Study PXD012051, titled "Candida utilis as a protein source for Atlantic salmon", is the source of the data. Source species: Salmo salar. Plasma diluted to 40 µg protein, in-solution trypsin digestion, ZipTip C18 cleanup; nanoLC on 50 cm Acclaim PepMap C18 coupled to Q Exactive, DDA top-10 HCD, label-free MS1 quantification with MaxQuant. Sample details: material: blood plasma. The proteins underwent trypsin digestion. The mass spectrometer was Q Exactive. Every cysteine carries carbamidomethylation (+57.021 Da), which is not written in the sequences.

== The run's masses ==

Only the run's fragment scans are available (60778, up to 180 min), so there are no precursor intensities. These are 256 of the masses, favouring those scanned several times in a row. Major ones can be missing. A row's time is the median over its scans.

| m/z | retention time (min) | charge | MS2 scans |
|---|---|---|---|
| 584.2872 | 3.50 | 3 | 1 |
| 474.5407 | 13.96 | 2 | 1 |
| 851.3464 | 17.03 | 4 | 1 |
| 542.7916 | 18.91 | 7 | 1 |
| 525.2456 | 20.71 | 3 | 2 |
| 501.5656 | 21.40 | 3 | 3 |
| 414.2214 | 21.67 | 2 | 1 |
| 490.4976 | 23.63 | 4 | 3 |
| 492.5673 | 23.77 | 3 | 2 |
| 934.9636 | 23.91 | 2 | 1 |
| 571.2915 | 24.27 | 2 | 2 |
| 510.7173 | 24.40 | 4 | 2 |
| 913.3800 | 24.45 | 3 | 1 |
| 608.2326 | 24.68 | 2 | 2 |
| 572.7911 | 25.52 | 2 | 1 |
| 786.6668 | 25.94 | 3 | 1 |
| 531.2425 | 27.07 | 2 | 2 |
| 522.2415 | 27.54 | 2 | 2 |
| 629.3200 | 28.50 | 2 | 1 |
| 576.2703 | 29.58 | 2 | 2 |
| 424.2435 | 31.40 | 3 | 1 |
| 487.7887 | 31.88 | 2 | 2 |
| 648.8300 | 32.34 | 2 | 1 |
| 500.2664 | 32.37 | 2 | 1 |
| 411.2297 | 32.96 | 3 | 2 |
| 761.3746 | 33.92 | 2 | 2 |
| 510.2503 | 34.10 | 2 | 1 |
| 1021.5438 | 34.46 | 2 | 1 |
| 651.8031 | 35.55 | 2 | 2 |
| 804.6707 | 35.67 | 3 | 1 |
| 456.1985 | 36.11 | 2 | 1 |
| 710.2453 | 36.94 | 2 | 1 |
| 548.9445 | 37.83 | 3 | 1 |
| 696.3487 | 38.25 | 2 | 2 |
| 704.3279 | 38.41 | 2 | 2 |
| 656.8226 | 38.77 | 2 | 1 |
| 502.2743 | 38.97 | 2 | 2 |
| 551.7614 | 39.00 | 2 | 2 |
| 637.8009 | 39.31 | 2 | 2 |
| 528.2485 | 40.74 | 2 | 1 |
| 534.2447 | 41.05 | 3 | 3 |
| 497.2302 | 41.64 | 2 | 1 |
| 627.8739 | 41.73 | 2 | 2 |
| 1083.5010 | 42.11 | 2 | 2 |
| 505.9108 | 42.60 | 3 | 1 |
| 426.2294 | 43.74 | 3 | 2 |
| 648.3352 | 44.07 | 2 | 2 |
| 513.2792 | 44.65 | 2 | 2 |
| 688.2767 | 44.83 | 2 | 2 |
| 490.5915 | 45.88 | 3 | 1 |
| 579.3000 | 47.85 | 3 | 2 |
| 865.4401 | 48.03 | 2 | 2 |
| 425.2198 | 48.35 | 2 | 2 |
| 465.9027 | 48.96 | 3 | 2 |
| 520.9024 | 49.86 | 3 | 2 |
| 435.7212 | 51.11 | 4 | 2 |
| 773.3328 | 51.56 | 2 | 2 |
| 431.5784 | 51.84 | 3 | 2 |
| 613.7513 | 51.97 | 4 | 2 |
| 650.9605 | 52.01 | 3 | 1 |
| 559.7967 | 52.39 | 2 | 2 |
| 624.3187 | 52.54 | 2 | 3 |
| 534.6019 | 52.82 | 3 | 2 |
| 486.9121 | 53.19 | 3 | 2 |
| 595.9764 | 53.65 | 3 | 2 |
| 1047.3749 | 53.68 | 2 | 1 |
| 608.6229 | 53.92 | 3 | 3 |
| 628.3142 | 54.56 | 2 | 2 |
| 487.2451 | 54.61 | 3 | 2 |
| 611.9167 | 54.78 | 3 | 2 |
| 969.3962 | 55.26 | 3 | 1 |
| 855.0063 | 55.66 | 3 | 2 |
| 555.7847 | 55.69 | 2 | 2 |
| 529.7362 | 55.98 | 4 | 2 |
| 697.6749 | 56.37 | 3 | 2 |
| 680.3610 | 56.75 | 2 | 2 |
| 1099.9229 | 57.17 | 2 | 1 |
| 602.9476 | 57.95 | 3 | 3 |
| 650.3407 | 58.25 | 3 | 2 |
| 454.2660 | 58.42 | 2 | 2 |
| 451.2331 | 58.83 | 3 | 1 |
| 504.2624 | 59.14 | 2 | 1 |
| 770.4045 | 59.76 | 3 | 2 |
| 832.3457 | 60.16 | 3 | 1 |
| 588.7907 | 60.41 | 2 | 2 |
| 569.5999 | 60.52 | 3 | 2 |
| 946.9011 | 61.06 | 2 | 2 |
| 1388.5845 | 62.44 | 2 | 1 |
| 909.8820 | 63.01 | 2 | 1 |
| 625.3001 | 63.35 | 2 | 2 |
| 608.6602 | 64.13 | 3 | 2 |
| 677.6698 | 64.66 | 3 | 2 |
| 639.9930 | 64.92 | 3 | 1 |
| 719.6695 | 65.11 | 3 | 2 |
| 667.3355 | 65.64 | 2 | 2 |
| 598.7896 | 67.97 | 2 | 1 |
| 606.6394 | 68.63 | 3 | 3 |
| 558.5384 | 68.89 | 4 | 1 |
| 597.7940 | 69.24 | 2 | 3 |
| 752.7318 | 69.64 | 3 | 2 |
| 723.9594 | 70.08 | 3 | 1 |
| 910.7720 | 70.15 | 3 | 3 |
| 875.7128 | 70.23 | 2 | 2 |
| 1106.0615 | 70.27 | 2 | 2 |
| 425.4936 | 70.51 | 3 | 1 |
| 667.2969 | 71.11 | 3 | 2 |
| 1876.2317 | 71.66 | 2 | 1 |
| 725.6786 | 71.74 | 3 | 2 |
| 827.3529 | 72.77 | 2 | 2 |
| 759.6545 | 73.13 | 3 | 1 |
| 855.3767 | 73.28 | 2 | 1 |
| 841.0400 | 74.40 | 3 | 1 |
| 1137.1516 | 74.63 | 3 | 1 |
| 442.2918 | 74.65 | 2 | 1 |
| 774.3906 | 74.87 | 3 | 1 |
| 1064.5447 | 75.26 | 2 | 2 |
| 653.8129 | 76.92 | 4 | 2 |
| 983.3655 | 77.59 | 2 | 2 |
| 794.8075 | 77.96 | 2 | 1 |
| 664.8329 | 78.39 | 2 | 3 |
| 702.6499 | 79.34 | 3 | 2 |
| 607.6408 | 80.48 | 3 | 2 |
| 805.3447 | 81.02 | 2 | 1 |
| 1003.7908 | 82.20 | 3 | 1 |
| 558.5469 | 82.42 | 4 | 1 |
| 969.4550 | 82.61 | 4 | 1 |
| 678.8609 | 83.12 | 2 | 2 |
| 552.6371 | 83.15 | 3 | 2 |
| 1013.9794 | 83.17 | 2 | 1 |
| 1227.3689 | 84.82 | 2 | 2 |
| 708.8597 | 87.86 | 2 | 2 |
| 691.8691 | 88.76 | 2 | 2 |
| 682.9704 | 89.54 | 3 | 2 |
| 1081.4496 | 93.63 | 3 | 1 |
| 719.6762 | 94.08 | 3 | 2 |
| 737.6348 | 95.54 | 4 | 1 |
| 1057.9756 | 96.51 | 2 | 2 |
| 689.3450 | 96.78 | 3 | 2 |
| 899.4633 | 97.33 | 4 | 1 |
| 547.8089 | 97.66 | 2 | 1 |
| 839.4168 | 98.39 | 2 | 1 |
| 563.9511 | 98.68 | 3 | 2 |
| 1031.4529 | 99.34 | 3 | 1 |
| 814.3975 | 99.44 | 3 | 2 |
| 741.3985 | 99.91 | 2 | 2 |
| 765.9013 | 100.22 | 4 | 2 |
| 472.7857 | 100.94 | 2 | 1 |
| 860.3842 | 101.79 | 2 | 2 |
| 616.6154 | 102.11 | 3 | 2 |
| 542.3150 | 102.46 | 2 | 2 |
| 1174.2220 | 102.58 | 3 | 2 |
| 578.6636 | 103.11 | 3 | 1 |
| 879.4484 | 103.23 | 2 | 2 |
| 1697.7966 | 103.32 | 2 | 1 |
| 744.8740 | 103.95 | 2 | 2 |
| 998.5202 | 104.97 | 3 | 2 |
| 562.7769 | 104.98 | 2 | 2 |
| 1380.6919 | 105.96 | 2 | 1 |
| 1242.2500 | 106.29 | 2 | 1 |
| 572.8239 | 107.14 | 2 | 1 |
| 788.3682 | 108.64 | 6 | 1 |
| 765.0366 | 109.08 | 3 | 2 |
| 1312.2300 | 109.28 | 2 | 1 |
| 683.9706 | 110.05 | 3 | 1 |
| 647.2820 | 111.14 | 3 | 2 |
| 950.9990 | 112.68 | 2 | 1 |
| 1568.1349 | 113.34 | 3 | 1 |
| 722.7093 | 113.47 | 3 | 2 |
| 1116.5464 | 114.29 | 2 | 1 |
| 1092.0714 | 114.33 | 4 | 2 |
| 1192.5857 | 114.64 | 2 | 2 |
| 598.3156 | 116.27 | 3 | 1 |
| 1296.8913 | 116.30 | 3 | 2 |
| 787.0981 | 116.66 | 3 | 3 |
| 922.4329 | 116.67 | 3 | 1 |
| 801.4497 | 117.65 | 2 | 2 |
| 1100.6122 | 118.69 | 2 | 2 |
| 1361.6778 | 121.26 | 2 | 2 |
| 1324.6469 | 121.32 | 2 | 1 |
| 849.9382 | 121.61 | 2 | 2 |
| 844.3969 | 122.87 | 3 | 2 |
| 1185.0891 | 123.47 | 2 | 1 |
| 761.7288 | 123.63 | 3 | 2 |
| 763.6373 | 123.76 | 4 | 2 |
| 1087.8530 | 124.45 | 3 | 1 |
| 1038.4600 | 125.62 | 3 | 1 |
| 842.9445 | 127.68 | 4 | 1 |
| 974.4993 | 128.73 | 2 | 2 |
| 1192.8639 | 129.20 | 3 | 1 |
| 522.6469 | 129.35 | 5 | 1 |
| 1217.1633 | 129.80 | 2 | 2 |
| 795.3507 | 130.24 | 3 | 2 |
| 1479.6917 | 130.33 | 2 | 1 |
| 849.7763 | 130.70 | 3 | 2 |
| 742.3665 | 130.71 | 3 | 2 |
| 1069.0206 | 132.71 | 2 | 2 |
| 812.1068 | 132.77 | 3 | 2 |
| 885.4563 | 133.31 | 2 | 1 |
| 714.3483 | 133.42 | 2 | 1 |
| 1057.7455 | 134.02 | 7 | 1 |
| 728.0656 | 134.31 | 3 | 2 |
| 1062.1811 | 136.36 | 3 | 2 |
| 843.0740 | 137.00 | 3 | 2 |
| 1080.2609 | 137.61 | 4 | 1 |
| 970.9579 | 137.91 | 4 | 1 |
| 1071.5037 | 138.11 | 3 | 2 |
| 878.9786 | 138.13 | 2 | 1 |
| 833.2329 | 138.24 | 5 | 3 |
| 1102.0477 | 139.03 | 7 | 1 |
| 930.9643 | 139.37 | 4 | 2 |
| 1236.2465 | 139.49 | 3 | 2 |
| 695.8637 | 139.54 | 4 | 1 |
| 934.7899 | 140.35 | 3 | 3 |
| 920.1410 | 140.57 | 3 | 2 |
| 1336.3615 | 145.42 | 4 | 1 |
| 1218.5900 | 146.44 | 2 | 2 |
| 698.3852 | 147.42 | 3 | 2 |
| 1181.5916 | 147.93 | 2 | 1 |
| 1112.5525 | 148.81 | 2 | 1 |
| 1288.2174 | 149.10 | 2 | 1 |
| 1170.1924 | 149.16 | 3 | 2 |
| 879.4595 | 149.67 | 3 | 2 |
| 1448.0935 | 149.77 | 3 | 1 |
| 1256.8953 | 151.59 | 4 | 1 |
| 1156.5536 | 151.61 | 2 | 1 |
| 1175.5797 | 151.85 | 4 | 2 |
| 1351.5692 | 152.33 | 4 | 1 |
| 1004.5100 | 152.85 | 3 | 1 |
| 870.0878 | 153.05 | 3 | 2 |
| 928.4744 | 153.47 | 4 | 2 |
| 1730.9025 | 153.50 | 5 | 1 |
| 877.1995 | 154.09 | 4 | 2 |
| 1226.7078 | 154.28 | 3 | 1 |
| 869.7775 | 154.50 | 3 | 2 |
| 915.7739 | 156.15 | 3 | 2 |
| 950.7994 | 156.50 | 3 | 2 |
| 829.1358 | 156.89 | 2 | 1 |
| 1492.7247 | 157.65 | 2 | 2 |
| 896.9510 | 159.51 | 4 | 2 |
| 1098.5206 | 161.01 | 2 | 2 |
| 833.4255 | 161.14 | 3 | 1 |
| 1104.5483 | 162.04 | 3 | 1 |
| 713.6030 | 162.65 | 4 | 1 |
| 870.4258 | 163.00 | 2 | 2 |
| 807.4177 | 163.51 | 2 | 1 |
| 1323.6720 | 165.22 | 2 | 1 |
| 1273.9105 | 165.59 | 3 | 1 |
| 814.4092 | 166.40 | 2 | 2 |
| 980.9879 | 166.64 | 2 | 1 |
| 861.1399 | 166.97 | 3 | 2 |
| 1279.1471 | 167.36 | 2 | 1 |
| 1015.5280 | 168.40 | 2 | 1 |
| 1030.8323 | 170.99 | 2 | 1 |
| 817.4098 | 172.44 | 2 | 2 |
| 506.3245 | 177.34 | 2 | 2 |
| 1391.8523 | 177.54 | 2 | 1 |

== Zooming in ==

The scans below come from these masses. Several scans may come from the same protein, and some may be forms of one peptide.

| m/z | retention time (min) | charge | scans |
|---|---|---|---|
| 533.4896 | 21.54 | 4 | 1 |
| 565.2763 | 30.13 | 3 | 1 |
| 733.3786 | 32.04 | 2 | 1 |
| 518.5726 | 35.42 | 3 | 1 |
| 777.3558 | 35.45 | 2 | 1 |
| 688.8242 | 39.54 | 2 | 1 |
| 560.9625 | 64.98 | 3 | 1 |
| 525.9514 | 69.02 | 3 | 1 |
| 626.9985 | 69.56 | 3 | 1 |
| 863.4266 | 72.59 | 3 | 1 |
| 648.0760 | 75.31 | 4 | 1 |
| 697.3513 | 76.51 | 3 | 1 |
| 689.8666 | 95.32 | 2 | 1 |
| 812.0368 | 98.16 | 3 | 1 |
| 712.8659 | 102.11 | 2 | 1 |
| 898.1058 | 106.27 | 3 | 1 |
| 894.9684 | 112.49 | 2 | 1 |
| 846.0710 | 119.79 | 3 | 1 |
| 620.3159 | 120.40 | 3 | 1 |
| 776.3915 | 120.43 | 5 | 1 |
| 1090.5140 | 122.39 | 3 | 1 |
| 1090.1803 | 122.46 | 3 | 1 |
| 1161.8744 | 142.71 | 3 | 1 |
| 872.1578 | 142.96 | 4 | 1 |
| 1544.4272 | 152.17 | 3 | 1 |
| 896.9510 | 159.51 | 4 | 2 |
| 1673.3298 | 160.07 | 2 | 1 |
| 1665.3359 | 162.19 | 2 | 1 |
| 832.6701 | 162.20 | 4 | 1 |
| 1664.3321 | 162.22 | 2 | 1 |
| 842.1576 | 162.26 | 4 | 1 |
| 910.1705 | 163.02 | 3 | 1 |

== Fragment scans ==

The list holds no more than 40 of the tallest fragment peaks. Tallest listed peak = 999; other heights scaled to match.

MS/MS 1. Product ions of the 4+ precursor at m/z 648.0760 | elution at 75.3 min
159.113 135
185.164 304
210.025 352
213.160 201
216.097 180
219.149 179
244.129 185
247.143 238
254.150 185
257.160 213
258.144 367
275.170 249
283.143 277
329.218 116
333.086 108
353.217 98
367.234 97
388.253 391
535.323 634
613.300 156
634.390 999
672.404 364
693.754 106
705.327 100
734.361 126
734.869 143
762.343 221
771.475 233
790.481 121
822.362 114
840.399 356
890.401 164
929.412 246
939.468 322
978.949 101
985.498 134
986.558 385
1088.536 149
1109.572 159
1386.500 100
Call: KVTTCDGAGVVHLECGDGVVFLQK
Confidence: near certain
From: L-rhamnose-binding lectin CSL1 isoform X1 (LOC106608489, A0A1S3SC33)
Marked peaks: y2 275.170 | y3 388.253 | y4 535.323 | y5 634.390 | y6++ 367.234 | y7 790.481 | b3 329.218 | b6 705.327 | b7 762.343 | b9 890.401 | b11 1088.536 | b12++ 613.300 | b14++ 734.361 | y2-H2O 257.160 | y2-NH3 258.144 | internal VF-CO 219.149 | internal VF 247.143 | internal CDG 333.086 | b14++ iso1 734.869

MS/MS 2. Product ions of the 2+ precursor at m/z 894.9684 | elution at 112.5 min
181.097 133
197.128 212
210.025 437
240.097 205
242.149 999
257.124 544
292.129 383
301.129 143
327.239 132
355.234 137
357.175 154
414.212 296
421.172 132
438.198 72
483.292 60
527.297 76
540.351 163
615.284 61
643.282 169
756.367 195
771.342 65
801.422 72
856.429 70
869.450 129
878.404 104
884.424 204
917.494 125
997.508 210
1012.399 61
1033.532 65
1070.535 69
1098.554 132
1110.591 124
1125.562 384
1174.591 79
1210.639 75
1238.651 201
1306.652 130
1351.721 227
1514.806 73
Call: AGILQDQVYHILYQQ
Confidence: near certain
From: Apolipoprotein C-II (LOC106605686, A0A1S3RXS9)
Marked peaks: y3 438.198 | y6 801.422 | y10 1306.652 | b3 242.149 | b4 355.234 | b5 483.292 | b10 1125.562 | b11 1238.651 | b12 1351.721 | b13 1514.806 | y2-H2O 257.124 | y3-NH3 421.172 | y9-NH3 1174.591 | a4 327.239 | internal LQD 357.175 | internal YHI 414.212 | internal YHIL 527.297

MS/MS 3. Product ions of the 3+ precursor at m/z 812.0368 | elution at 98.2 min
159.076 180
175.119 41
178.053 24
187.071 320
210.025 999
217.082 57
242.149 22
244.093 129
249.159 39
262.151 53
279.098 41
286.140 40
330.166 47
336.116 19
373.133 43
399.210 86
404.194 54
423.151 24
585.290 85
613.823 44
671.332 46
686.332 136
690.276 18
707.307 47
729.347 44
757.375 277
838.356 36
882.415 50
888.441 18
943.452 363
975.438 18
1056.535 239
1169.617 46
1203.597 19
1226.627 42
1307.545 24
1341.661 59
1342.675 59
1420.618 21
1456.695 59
Call: TDIFWSVYIDGDQCAEKPCK isolated at M+2
Confidence: likely
From: Coagulation factor X (proza, A0ABM3EXT5), if the peptide is right
Marked peaks: y3 404.194 | y11 1307.545 | y12 1420.618 | b2 217.082 | b3 330.166

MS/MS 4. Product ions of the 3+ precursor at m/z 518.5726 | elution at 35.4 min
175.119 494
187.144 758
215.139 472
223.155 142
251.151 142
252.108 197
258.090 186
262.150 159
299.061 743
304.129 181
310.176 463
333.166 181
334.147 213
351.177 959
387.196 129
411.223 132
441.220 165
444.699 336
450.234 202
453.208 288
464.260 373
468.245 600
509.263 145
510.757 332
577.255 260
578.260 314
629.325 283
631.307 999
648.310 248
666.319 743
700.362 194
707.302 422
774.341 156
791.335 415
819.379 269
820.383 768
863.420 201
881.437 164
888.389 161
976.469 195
Call: VNHISDPCYGTYK
Confidence: near certain
From: L-rhamnose-binding lectin CSL1 isoform X1 (LOC106608489, A0A1S3SC33)
Marked peaks: y2 310.176 | y3 411.223 | y4 468.245 | y5 631.307 | y6 791.335 | y7 888.389 | y7++ 444.699 | b3 351.177 | b4 464.260 | b6 666.319 | y4-H2O 450.234 | b3-H2O 333.166 | b3-NH3 334.147 | b6-H2O 648.310 | internal HI-CO 223.155 | internal HI 251.151 | internal NH 252.108 | internal PC 258.090 | internal HISD 453.208

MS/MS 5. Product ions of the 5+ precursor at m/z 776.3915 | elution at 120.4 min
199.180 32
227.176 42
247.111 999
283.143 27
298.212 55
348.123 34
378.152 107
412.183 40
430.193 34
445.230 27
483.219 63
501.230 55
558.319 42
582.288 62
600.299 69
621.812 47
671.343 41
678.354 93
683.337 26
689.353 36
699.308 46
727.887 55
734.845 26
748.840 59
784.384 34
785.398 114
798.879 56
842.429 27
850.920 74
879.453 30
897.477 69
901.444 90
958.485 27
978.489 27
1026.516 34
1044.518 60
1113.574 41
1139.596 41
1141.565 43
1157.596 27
Call: no confident match

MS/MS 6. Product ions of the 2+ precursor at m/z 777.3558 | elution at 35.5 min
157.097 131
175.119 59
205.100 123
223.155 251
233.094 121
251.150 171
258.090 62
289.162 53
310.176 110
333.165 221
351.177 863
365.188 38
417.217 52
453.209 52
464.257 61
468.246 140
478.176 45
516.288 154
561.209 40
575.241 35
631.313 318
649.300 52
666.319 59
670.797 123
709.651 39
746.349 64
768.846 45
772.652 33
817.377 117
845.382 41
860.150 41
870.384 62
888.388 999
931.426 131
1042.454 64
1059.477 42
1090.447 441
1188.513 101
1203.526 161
Same neutral mass as scan 4, at another charge and at about the same time. Recurring here: scan 4's b3, b4, b6, y2, y4, y5 and y7.
Call: VNHISDPCYGTYK
Confidence: near certain
From: L-rhamnose-binding lectin CSL1 isoform X1 (LOC106608489, A0A1S3SC33)
Marked peaks: y2 310.176 | y4 468.246 | y5 631.313 | y7 888.388 | y9 1090.447 | y10 1203.526 | y11++ 670.797 | b3 351.177 | b4 464.257 | b6 666.319 | y7-H2O 870.384 | b3-H2O 333.165 | b6-NH3 649.300 | b7-NH3 746.349 | p-NH3++ 768.846 | internal HI-CO 223.155 | internal HI 251.150 | internal PC 258.090 | internal HISD 453.209 | internal PCYG 478.176

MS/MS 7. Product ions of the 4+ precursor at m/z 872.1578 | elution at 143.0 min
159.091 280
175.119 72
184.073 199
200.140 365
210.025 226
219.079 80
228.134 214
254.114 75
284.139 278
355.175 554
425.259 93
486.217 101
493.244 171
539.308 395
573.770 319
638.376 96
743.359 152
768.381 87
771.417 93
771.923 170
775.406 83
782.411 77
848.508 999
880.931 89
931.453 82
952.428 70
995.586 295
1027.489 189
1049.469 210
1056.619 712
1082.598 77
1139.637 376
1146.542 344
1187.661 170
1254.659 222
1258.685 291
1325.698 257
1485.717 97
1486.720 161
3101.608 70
Call: NLGGASVWTLDMDDFTGAFCADGSFPLVNHLR isolated at M+2
Confidence: very likely
From: chitinase (LOC106565309, A0A1S3LA77)
Marked peaks: y1 175.119 | y3 425.259 | y4 539.308 | y5 638.376 | y7 848.508 | y8 995.586 | y9 1082.598 | y10 1139.637 | y11 1254.659 | y12 1325.698 | y13 1485.717 | y13++ 743.359 | y16++ 880.931 | y17++ 931.453 | b2 228.134 | b8-NH3 768.381 | a2 200.140 | imm. W 159.091 | y13 iso1 1486.720

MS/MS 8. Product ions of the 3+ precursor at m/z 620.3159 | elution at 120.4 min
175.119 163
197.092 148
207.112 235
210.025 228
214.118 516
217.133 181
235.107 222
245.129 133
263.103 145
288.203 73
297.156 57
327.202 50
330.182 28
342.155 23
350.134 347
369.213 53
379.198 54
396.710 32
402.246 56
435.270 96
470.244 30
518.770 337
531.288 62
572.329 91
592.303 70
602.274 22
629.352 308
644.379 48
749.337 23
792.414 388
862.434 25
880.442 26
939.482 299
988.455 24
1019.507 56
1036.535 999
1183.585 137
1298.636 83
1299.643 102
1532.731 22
Call: VNLSFDFPFYGHFLR
Confidence: near certain
From: a variant or close relative of Plexin domain-containing protein 2 isoform X1 (LOC106578707, A0A1S3NDV5)
Marked peaks: y1 175.119 | y2 288.203 | y3 435.270 | y4 572.329 | y5 629.352 | y6 792.414 | y6++ 396.710 | y7 939.482 | y7++ 470.244 | y8 1036.535 | y8++ 518.770 | y9++ 592.303 | y10 1298.636 | y12 1532.731 | b2 214.118 | b3 327.202 | y8-NH3 1019.507 | b2-NH3 197.092 | internal SF-CO 207.112 | internal FP-CO 217.133 | internal SF 235.107 | internal FP 245.129 | internal FD 263.103 | internal GHF 342.155 | internal SFD 350.134 | internal PFYGH 602.274 | internal PFYGHF 749.337 | y10 iso1 1299.643

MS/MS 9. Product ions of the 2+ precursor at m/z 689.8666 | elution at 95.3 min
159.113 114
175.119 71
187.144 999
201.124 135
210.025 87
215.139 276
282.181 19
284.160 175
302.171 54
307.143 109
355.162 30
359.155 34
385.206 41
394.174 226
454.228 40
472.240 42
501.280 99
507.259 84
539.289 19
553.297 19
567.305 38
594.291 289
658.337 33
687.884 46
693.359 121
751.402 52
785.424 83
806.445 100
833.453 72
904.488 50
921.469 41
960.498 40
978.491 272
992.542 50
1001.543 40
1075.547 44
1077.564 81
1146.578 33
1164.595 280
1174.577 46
Call: ISTVVRMKQ[Deamidated]CR
Confidence: toss-up
Other candidates: ISTVVR[Deamidated]MKQCR (long shot)
From: LOW QUALITY PROTEIN: dynein axonemal heavy chain 6 (LOC106611348, A0ABM3FC77), if the peptide is right
Marked peaks, taking the likeliest candidate: y1 175.119 | y7 978.491 | y8 1077.564 | y8++ 539.289 | b2 201.124 | b3 302.171 | b3-H2O 284.160

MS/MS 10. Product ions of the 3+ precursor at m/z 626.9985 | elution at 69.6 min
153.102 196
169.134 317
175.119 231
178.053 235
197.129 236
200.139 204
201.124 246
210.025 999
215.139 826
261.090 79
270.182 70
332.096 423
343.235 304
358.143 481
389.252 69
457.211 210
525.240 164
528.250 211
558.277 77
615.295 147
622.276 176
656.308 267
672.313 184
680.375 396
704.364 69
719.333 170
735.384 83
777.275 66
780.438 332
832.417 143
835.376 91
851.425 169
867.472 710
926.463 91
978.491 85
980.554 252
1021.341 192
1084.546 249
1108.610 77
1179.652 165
Call: EIPMEVAQISSVNHPVK isolated at M+1
Confidence: very likely
From: Plexin domain-containing protein 2 isoform X1 (LOC106578707, A0A1S3NDV5)
Marked peaks: y3 343.235 | y7 780.438 | y8 867.472 | y9 980.554 | y10 1108.610 | y11 1179.652 | a2 215.139 | internal PME 358.143 | internal PMEV 457.211 | internal PMEVA 528.250 | internal PMEVAQ 656.308

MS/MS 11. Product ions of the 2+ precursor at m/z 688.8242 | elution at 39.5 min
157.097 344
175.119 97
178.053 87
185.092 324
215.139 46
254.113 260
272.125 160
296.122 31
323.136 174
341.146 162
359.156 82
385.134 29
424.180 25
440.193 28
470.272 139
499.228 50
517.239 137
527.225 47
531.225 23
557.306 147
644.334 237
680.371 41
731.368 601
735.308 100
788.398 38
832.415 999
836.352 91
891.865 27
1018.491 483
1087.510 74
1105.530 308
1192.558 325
Call: SPSSWTSSSPTPR
Confidence: near certain
From: Uncharacterized protein si:ch211-183d21.1 (si:ch211-183d21.1, A0A1S3NFZ3)
Marked peaks: y1 175.119 | y4 470.272 | y5 557.306 | y6 644.334 | y7 731.368 | y8 832.415 | y9 1018.491 | y10 1105.530 | y11 1192.558 | b2 185.092 | b3 272.125 | b4 359.156 | y10-H2O 1087.510 | b3-H2O 254.113 | b4-H2O 341.146 | b5-H2O 527.225 | a2 157.097

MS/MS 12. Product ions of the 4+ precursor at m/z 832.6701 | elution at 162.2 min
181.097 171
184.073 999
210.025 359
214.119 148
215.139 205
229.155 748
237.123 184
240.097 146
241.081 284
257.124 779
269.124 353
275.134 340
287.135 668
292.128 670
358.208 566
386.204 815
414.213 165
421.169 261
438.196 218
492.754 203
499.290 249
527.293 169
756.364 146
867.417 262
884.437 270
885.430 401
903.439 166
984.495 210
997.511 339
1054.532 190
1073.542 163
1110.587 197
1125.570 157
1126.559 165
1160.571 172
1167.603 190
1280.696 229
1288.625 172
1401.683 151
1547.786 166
Call: ATNVLSDTTVAAMTYAGILQDQVYHILYQQ
Confidence: very likely
From: Apolipoprotein C-II (LOC106605686, A0A1S3RXS9)
Marked peaks: y2 275.134 | y3 438.196 | y12 1547.786 | b3 287.135 | b4 386.204 | b5 499.290 | b9 903.439 | b11 1073.542 | y2-H2O 257.124 | y3-NH3 421.169 | y10-H2O 1288.625 | b3-H2O 269.124 | b9-H2O 885.430 | b10-H2O 984.495 | a4 358.208 | internal YAG 292.128 | internal YHI 414.213

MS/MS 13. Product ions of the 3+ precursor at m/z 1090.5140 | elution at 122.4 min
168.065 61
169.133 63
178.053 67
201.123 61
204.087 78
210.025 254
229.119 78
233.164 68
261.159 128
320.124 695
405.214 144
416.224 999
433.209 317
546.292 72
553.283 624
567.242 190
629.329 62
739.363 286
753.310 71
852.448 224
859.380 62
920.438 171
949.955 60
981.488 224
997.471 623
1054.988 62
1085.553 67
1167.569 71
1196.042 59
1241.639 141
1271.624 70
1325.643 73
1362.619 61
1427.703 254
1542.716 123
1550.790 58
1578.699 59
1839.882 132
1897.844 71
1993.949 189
Call: GDFLISEVNADN[Deamidated]PGPAEDGEFIELWHPSGR
Confidence: likely
Other candidates: GDFLISEVNADNPGPAEDGEFIELWHPSGR isolated at M+1 (long shot)
From: Uncharacterized protein si:ch211-183d21.1 (si:ch211-183d21.1, A0A1S3NFZ3)
Marked peaks, taking the likeliest candidate: y4 416.224 | y5 553.283 | y6 739.363 | y7 852.448 | y8 981.488 | y10 1241.639 | y12 1427.703 | y13 1542.716 | y16 1839.882 | y16++ 920.438 | y18 1993.949 | y18++ 997.471 | y19++ 1054.988 | y25++ 1362.619 | b3 320.124 | b4 433.209 | b5 546.292 | y22-H2O++ 1196.042 | a4 405.214 | internal IS 201.123 | internal EV 229.119 | internal FL-CO 233.164 | internal FL 261.159 | internal PGPAED 567.242

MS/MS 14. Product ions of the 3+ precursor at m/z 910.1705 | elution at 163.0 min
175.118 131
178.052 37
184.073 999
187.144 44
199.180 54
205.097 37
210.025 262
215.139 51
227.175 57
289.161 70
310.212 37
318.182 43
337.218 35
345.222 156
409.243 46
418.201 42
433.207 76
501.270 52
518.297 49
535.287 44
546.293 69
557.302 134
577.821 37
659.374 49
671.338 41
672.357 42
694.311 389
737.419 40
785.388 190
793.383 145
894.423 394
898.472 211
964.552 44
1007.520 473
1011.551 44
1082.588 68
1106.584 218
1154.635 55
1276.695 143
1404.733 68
Call: GFVELLGPPLTSLQGLVLTVFEENR
Confidence: near certain
From: Uncharacterized protein si:ch211-183d21.1 (si:ch211-183d21.1, A0A1S3NFZ3)
Marked peaks: y1 175.118 | y2 289.161 | y3 418.201 | y5 694.311 | y6 793.383 | y7 894.423 | y8 1007.520 | y9 1106.584 | y11 1276.695 | y12 1404.733 | b2 205.097 | b4 433.207 | b5 546.293 | b6 659.374 | a5 518.297 | internal LT-CO 187.144 | internal LL-CO 199.180 | internal LT 215.139 | internal LL 227.175 | internal PPLT 409.243

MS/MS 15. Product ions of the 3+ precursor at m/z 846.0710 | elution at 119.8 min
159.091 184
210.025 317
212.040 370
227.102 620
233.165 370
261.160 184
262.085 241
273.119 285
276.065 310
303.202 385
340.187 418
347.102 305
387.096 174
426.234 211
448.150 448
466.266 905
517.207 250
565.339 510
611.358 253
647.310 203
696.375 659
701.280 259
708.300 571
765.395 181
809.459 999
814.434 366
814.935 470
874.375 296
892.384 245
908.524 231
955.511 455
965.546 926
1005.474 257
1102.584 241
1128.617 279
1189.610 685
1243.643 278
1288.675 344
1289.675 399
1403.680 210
Call: FLTCADPSLQCDYGVIMVYGVK
Confidence: near certain
From: L-rhamnose-binding lectin CSL1 isoform X1 (LOC106608489, A0A1S3SC33)
Marked peaks: y3 303.202 | y4 466.266 | y5 565.339 | y6 696.375 | y7 809.459 | y8 908.524 | y9 965.546 | y10 1128.617 | y11 1243.643 | y12 1403.680 | b2 261.160 | b6 708.300 | b8 892.384 | b9 1005.474 | b8-H2O 874.375 | a2 233.165 | internal TC 262.085 | internal CD 276.065 | internal CAD 347.102 | internal PSLQ 426.234 | internal TCAD 448.150 | internal LQCD 517.207

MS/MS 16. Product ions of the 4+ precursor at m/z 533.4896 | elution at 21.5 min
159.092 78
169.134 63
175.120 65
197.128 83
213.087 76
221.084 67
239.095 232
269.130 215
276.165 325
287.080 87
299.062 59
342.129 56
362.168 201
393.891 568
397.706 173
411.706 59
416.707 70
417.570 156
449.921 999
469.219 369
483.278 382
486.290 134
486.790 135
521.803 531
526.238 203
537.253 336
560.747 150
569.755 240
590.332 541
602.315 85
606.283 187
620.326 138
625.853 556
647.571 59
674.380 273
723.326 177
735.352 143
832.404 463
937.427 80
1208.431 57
Call: HRQDWVDNSCPDETKDK isolated at M+1
Confidence: near certain
From: Plexin domain-containing protein 2 isoform X1 (LOC106578707, A0A1S3NDV5)
Marked peaks: y5 620.326 | y6 735.352 | y7 832.404 | y7++ 416.707 | b4 537.253 | b4++ 269.130 | b5 723.326 | b5++ 362.168 | b6++ 411.706 | b7 937.427 | b7++ 469.219 | b8++ 526.238 | b9++ 569.755 | y5-H2O 602.315 | b9-H2O++ 560.747 | internal PDE 342.129 | imm. W 159.092

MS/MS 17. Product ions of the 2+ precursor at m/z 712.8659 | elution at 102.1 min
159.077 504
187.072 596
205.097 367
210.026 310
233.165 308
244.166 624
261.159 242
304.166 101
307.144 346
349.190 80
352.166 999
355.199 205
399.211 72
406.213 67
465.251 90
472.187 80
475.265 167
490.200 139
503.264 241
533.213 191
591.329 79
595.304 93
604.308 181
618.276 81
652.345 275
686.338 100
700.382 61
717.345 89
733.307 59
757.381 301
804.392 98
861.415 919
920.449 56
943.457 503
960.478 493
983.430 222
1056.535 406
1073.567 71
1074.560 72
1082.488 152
Call: GFFLVGSVDMQPK
Confidence: near certain
From: Uncharacterized protein si:ch211-183d21.1 (si:ch211-183d21.1, A0A1S3NFZ3)
Marked peaks: y2 244.166 | y4 503.264 | y7 804.392 | y8 861.415 | y9 960.478 | y10 1073.567 | b2 205.097 | b3 352.166 | b4 465.251 | y3-NH3 355.199 | y9-NH3 943.457 | y10-NH3 1056.535 | internal FL-CO 233.165 | internal FL 261.159 | internal DMQP 472.187

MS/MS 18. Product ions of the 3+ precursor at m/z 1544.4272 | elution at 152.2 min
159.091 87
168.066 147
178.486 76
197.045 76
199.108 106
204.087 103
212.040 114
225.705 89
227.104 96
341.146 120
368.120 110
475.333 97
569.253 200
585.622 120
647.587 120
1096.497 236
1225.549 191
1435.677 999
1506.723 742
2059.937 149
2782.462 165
Call: FTPENIDPFLCTHVIYSLATINSFNQVAPIEWNDETLYR isolated at M+3
Confidence: toss-up
From: chitinase (LOC106565309, A0A1S3LA77), if the peptide is right
Marked peaks: y8 1096.497 | y9 1225.549 | y12 1506.723 | b12 1435.677 | internal TP 199.108 | internal PE 227.104 | internal PEN 341.146 | internal PENID 569.253 | imm. W 159.091

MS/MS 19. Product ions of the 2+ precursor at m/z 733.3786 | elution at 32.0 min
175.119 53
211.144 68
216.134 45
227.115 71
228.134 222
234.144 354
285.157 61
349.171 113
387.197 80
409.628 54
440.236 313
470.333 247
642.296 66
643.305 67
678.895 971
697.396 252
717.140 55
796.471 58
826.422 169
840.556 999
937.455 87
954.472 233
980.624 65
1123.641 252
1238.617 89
Call: VQGNIQALSDHQR
Confidence: near certain
From: Uncharacterized protein si:ch211-183d21.1 (si:ch211-183d21.1, A0A1S3NFZ3)
Marked peaks: y1 175.119 | y3 440.236 | y5 642.296 | y7 826.422 | y8 954.472 | y11 1238.617 | b2 228.134 | b3 285.157 | y8-NH3 937.455

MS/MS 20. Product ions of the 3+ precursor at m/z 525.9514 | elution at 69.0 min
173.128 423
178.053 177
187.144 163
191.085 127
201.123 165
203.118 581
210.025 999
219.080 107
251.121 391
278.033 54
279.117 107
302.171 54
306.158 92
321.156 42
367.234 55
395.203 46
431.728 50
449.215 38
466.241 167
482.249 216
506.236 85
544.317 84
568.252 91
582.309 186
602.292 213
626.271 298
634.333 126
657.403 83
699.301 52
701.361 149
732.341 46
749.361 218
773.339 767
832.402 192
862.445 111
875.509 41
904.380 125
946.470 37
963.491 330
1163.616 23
Call: EGLISITIDKNNMK
Confidence: very likely
From: Uncharacterized protein si:ch211-183d21.1 (si:ch211-183d21.1, A0A1S3NFZ3)
Marked peaks: y4 506.236 | y5 634.333 | y6 749.361 | y7 862.445 | y7++ 431.728 | y8 963.491 | y8++ 482.249 | y10 1163.616 | y10++ 582.309 | y6-NH3 732.341 | y8-NH3 946.470

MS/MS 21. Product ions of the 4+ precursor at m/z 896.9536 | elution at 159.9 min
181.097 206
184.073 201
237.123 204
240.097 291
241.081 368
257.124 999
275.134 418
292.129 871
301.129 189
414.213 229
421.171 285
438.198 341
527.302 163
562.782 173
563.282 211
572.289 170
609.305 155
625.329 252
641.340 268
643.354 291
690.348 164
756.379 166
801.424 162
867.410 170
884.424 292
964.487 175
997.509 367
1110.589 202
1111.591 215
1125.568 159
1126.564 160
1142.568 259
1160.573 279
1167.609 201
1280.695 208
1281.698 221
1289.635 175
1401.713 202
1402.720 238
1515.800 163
Relative to scan 12, this peptide measures about 257.13 Da heavier. Recurring here: scan 12's y2 and y3. Moved by the same mass: that scan's b9 to 1160.573 (b11 here).
Call: EKATNVLSDTTVAAMTYAGILQDQVYHILYQQ
Confidence: toss-up
From: Apolipoprotein C-II (LOC106605686, A0A1S3RXS9), if the peptide is right
Marked peaks: y2 275.134 | y3 438.198 | y6 801.424 | y7 964.487 | b11 1160.573 | b14 1401.713 | y2-H2O 257.124 | y3-NH3 421.171 | b6-H2O 625.329 | b11-H2O 1142.568 | internal YAG 292.129 | internal YHI 414.213 | b14 iso1 1402.720

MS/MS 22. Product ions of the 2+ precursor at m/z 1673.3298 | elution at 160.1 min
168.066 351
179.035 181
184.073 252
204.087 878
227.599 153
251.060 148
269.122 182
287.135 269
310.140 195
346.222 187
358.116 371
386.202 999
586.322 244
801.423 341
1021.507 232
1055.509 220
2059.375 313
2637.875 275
Call: ATNVLSDTTVAAM[Oxidation]TYAGILQDQVYHILYQQ isolated at M+2
Confidence: toss-up
From: Apolipoprotein C-II (LOC106605686, A0A1S3RXS9), if the peptide is right
Marked peaks: y6 801.423 | b3 287.135 | b4 386.202 | b6 586.322 | b3-H2O 269.122

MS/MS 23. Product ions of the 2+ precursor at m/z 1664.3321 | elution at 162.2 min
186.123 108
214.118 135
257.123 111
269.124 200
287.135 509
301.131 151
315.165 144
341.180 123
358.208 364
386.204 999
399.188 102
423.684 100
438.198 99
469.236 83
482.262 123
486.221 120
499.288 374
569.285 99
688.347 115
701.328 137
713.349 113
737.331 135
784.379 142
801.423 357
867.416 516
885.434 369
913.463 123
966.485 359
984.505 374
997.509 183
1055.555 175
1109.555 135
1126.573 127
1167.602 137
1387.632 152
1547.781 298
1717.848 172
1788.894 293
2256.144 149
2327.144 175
The same neutral mass as scan 12, in a different charge state and at about the same time. Recurring here: that scan's b3, b4, b5, y3 and y12.
Call: ATNVLSDTTVAAMTYAGILQDQVYHILYQQ
Confidence: toss-up
From: Apolipoprotein C-II (LOC106605686, A0A1S3RXS9), if the peptide is right
Marked peaks: y3 438.198 | y6 801.423 | y12 1547.781 | b3 287.135 | b4 386.204 | b5 499.288 | y2-H2O 257.123 | b3-H2O 269.124 | b5-NH3 482.262 | b8-H2O 784.379 | b9-H2O 885.434 | b10-H2O 984.505 | b12-H2O 1126.573 | a4 358.208 | internal NV-CO 186.123 | internal NV 214.118 | internal YH 301.131 | internal TNV 315.165

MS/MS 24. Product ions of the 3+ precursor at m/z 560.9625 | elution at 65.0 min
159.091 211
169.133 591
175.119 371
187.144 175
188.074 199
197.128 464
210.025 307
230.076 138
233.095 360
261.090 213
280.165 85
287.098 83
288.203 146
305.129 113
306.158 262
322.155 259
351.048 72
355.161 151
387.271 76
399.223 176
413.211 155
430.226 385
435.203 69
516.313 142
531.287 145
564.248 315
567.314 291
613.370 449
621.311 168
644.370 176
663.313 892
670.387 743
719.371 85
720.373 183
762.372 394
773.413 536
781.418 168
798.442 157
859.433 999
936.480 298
Call: TPVTPAVGCQGPEVLR
Confidence: near certain
From: Fetuin-B isoform X1 (si:ch211-284e20.8, A0A1S3KKG9)
Marked peaks: y1 175.119 | y2 288.203 | y3 387.271 | y4 516.313 | y5 613.370 | y6 670.387 | y7 798.442 | b4 399.223 | b6 567.314 | y7-NH3 781.418 | b3-H2O 280.165

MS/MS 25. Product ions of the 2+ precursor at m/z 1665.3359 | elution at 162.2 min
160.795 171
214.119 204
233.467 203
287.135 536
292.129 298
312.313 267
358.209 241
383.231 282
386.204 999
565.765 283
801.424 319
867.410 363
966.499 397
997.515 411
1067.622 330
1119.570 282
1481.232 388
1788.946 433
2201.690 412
Call: ATNVLSDTTVAAMTYAGILQDQVYHILYQQ isolated at M+2
Confidence: toss-up
From: Apolipoprotein C-II (LOC106605686, A0A1S3RXS9), if the peptide is right
Marked peaks: y6 801.424 | y15 1788.946 | b3 287.135 | b4 386.204 | y19-NH3++ 1119.570 | a4 358.209 | internal YAG 292.129

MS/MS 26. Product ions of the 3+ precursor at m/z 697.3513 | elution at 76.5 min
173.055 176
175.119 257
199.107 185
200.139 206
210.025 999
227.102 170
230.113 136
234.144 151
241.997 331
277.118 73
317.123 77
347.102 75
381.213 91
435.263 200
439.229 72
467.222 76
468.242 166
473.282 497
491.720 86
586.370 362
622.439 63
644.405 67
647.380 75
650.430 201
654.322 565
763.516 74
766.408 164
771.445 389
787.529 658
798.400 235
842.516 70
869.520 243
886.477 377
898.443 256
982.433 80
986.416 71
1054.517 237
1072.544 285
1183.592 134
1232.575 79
Call: LQTQVSSLCGEDGQLGQLR isolated at M+1
Confidence: very likely
From: Macrophage receptor MARCO-like isoform X1 (LOC106582060, A0A1S3NXV2)
Marked peaks: y1 175.119 | y4 473.282 | y5 586.370 | y7 771.445 | y8 886.477 | y10 1072.544 | y11 1232.575 | y10-H2O 1054.517 | internal CGE 347.102

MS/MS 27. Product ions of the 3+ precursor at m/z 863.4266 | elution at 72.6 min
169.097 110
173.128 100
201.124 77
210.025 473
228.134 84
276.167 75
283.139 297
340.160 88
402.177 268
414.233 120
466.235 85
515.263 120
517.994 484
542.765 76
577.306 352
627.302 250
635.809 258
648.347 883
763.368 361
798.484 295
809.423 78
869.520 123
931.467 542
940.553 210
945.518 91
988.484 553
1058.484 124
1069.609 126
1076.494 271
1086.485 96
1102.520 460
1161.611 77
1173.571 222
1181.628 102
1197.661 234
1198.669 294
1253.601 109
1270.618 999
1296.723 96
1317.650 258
Call: TYHLTTSNTGLGAPANGPADAGPFTR isolated at M+1
Confidence: very likely
From: chitinase (LOC106565309, A0A1S3LA77)
Marked peaks: y2 276.167 | y5 577.306 | y6 648.347 | y7 763.368 | y9 931.467 | y9++ 466.235 | y10 988.484 | y11 1102.520 | y12 1173.571 | y13 1270.618 | y13++ 635.809 | b3 402.177 | b4 515.263 | b10 1076.494 | b13 1317.650 | y11-H2O++ 542.765 | y13-NH3 1253.601 | y13-NH3++ 627.302 | b10-H2O 1058.484 | internal AP 169.097 | internal GLG 228.134 | internal PAN 283.139 | internal PANG 340.160

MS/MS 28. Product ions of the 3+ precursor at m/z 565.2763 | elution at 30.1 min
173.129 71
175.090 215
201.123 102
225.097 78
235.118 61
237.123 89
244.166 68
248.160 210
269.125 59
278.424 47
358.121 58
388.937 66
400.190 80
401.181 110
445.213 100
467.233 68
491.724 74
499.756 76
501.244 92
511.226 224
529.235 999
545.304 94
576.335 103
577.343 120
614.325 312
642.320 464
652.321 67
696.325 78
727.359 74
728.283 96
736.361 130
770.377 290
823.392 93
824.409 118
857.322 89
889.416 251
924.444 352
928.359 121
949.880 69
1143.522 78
Call: ERDQLQTSCNTLTK
Confidence: near certain
From: C-type lectin domain family 4 member M isoform X1 (LOC123741583, A0ABM3EGV6)
Marked peaks: y2 248.160 | y5 576.335 | y6 736.361 | y7 823.392 | y8 924.444 | b3 401.181 | b4 529.235 | b5 642.320 | b6 770.377 | y12-NH3++ 696.325 | b2-NH3 269.125 | b4-H2O 511.226 | a4 501.244 | a5 614.325 | internal RDQ 400.190

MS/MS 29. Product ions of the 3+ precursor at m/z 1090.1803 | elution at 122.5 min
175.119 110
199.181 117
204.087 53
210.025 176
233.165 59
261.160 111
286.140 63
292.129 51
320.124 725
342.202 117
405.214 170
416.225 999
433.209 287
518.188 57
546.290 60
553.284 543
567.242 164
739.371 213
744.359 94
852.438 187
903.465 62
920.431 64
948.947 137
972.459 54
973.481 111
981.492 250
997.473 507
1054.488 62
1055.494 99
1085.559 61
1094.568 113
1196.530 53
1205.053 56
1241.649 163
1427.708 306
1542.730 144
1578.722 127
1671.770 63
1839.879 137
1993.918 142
Call: GDFLISEVNADNPGPAEDGEFIELWHPSGR
Confidence: near certain
From: Uncharacterized protein si:ch211-183d21.1 (si:ch211-183d21.1, A0A1S3NFZ3)
Marked peaks: y1 175.119 | y4 416.225 | y5 553.284 | y6 739.371 | y7 852.438 | y8 981.492 | y9 1094.568 | y10 1241.649 | y12 1427.708 | y13 1542.730 | y14 1671.770 | y16 1839.879 | y16++ 920.431 | y17++ 948.947 | y18 1993.918 | y18++ 997.473 | y19++ 1054.488 | b3 320.124 | b4 433.209 | b5 546.290 | b7-H2O 744.359 | a3 292.129 | a4 405.214 | internal FL-CO 233.165 | internal FL 261.160 | internal PGPAED 567.242

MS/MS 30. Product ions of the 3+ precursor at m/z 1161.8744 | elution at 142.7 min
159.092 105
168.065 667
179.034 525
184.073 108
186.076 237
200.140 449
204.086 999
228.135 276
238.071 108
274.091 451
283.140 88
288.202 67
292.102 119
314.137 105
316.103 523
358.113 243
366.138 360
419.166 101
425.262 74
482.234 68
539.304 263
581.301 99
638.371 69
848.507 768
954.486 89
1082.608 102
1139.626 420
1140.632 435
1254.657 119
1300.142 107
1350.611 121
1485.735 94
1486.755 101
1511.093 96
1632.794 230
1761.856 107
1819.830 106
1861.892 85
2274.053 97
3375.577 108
Call: NLGGASVWTLDMDDFTGAFCADGSFPLVNHLR
Confidence: very likely
From: chitinase (LOC106565309, A0A1S3LA77)
Marked peaks: y2 288.202 | y3 425.262 | y4 539.304 | y5 638.371 | y7 848.507 | y9 1082.608 | y10 1139.626 | y11 1254.657 | y13 1485.735 | y14 1632.794 | y17 1861.892 | b2 228.135 | b6-H2O 482.234 | b7-H2O 581.301 | a2 200.140 | imm. W 159.092 | y10 iso1 1140.632

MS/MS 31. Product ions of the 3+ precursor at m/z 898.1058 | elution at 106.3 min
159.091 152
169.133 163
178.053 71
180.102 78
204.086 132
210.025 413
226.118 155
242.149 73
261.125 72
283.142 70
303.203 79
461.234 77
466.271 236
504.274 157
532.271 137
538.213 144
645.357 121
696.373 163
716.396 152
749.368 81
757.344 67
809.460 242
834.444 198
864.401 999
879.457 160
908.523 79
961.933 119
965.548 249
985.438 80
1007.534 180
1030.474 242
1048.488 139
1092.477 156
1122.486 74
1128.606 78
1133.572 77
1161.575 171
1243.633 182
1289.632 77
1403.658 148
Compared with scan 15, this peptide measures about 156.10 Da heavier. Recurring here: that scan's y4, y6, y7, y8, y9, y10, y11 and y12. Shifted by that mass: scan 15's b6 to 864.401 (b7 here), b8 to 1048.488 (b9 here), b9 to 1161.575 (b10 here).
Call: RFLTCADPSLQCDYGVIMVYGVK
Confidence: near certain
From: L-rhamnose-binding lectin CSL1 isoform X1 (LOC106608489, A0A1S3SC33)
Marked peaks: y3 303.203 | y4 466.271 | y6 696.373 | y7 809.460 | y8 908.523 | y9 965.548 | y10 1128.606 | y11 1243.633 | y12 1403.658 | b6 749.368 | b7 864.401 | b9 1048.488 | b10 1161.575 | b11 1289.632 | b9-H2O 1030.474 | a10 1133.572 | internal LQ 242.149

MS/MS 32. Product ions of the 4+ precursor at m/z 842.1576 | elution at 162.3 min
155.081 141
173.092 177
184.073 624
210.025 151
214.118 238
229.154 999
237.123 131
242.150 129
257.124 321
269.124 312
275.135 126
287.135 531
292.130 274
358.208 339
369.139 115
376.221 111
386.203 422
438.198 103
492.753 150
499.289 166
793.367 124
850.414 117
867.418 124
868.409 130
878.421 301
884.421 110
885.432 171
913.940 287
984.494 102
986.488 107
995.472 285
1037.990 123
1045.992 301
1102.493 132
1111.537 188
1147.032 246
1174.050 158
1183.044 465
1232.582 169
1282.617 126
Call: ATNVLSDTTVAAMTYAGILQDQVYHILYQQ with a calcium ion in place of two protons (+37.947 Da) (unlocalised)
Confidence: toss-up
From: Apolipoprotein C-II (LOC106605686, A0A1S3RXS9), if the peptide is right
Marked peaks: y2 275.135 | y3 438.198 | y12++ 793.367 | y14++ 878.421 | y15++ 913.940 | y16++ 995.472 | y17++ 1045.992 | y19++ 1147.032 | y22++ 1282.617 | b2 173.092 | b3 287.135 | b4 386.203 | b5 499.289 | y2-H2O 257.124 | b2-H2O 155.081 | b3-H2O 269.124 | b9-H2O 885.432 | b10-H2O 984.494 | a4 358.208 | internal NV 214.118 | internal LQ 242.150 | internal YQ 292.130

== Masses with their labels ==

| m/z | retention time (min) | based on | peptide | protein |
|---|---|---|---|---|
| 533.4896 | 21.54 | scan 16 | HRQDWVDNSCPDETKDK isolated at M+1 | Plexin domain-containing protein 2 isoform X1 (A0A1S3NDV5) |
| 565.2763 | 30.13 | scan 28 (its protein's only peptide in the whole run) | ERDQLQTSCNTLTK | C-type lectin domain family 4 member M isoform X1 (A0ABM3EGV6) (rests on one peptide) |
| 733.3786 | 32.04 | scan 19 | VQGNIQALSDHQR | si:ch211-183d21.1 |
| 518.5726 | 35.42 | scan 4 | VNHISDPCYGTYK | L-rhamnose-binding lectin CSL1 isoform X1 (A0A1S3SC33) |
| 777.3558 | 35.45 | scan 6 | VNHISDPCYGTYK | L-rhamnose-binding lectin CSL1 isoform X1 (A0A1S3SC33) |
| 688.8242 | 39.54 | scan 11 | SPSSWTSSSPTPR | si:ch211-183d21.1 |
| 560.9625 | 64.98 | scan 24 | TPVTPAVGCQGPEVLR | si:ch211-284e20.8 |
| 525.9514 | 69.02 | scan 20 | EGLISITIDKNNMK | si:ch211-183d21.1 |
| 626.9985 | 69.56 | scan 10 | EIPMEVAQISSVNHPVK isolated at M+1 | Plexin domain-containing protein 2 isoform X1 (A0A1S3NDV5) |
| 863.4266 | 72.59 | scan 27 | TYHLTTSNTGLGAPANGPADAGPFTR isolated at M+1 | chitinase (A0A1S3LA77) |
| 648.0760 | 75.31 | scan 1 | KVTTCDGAGVVHLECGDGVVFLQK | L-rhamnose-binding lectin CSL1 isoform X1 (A0A1S3SC33) |
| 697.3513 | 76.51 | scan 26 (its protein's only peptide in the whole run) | LQTQVSSLCGEDGQLGQLR isolated at M+1 | Macrophage receptor MARCO-like isoform X1 (A0A1S3NXV2) (rests on one peptide) |
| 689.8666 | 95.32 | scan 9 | ISTVVRMKQ[Deamidated]CR (only a guess) | LOW QUALITY PROTEIN: dynein axonemal heavy chain 6 (A0ABM3FC77), if the peptide is right |
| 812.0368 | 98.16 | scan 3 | TDIFWSVYIDGDQCAEKPCK isolated at M+2 (uncertain) | proza, if the peptide is right |
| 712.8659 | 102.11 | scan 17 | GFFLVGSVDMQPK | si:ch211-183d21.1 |
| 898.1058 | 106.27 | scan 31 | RFLTCADPSLQCDYGVIMVYGVK | L-rhamnose-binding lectin CSL1 isoform X1 (A0A1S3SC33) |
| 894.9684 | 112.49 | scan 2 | AGILQDQVYHILYQQ | Apolipoprotein C-II (A0A1S3RXS9) |
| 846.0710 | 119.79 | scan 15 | FLTCADPSLQCDYGVIMVYGVK | L-rhamnose-binding lectin CSL1 isoform X1 (A0A1S3SC33) |
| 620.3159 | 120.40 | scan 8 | VNLSFDFPFYGHFLR | a variant or close relative of Plexin domain-containing protein 2 isoform X1 (A0A1S3NDV5) |
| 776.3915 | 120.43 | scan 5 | unknown | - |
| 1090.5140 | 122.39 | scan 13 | GDFLISEVNADN[Deamidated]PGPAEDGEFIELWHPSGR (uncertain) | si:ch211-183d21.1 |
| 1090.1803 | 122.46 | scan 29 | GDFLISEVNADNPGPAEDGEFIELWHPSGR | si:ch211-183d21.1 |
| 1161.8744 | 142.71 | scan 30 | NLGGASVWTLDMDDFTGAFCADGSFPLVNHLR | chitinase (A0A1S3LA77) |
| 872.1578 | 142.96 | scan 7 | NLGGASVWTLDMDDFTGAFCADGSFPLVNHLR isolated at M+2 | chitinase (A0A1S3LA77) |
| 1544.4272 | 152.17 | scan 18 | FTPENIDPFLCTHVIYSLATINSFNQVAPIEWNDETLYR isolated at M+3 (uncertain) | chitinase (A0A1S3LA77), if the peptide is right |
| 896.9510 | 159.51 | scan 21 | EKATNVLSDTTVAAMTYAGILQDQVYHILYQQ (uncertain) | Apolipoprotein C-II (A0A1S3RXS9), if the peptide is right |
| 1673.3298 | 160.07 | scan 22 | ATNVLSDTTVAAM[Oxidation]TYAGILQDQVYHILYQQ isolated at M+2 (uncertain) | Apolipoprotein C-II (A0A1S3RXS9), if the peptide is right |
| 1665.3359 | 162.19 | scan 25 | ATNVLSDTTVAAMTYAGILQDQVYHILYQQ isolated at M+2 (uncertain) | Apolipoprotein C-II (A0A1S3RXS9), if the peptide is right |
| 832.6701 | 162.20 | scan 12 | ATNVLSDTTVAAMTYAGILQDQVYHILYQQ | Apolipoprotein C-II (A0A1S3RXS9) |
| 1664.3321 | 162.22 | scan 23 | ATNVLSDTTVAAMTYAGILQDQVYHILYQQ (uncertain) | Apolipoprotein C-II (A0A1S3RXS9), if the peptide is right |
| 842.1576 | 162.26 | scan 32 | ATNVLSDTTVAAMTYAGILQDQVYHILYQQ and a calcium ion in place of two protons (+37.947 Da), position not fixed by the fragments (only a guess) | Apolipoprotein C-II (A0A1S3RXS9), if the peptide is right |
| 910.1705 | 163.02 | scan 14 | GFVELLGPPLTSLQGLVLTVFEENR | si:ch211-183d21.1 |

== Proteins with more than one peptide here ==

- Scans 1, 4, 6, 15 and 31: 4 peptides of L-rhamnose-binding lectin CSL1 isoform X1 (LOC106608489, A0A1S3SC33). These scans cover residues 41-63, 131-154 and 204-216 of its 325 residues.
- Scans 2 and 12: 2 peptides of Apolipoprotein C-II (LOC106605686, A0A1S3RXS9). These scans cover residues 152-181 of its 181 residues. Scans 21, 22, 23, 25 and 32 may belong here too.
- Scans 7, 27 and 30: 2 peptides of chitinase (LOC106565309, A0A1S3LA77). These scans cover residues 271-296 and 352-383 of its 455 residues. Scan 18 may belong here too.
- Scans 8, 10 and 16: 3 peptides of Plexin domain-containing protein 2 isoform X1 (LOC106578707, A0A1S3NDV5) or of its close relatives.
- Scans 11, 13, 14, 17, 19, 20 and 29: 6 peptides of Uncharacterized protein si:ch211-183d21.1 (si:ch211-183d21.1, A0A1S3NFZ3). These scans cover residues 91-103, 267-280, 405-434, 616-640, 752-764 and 839-851 of its 928 residues.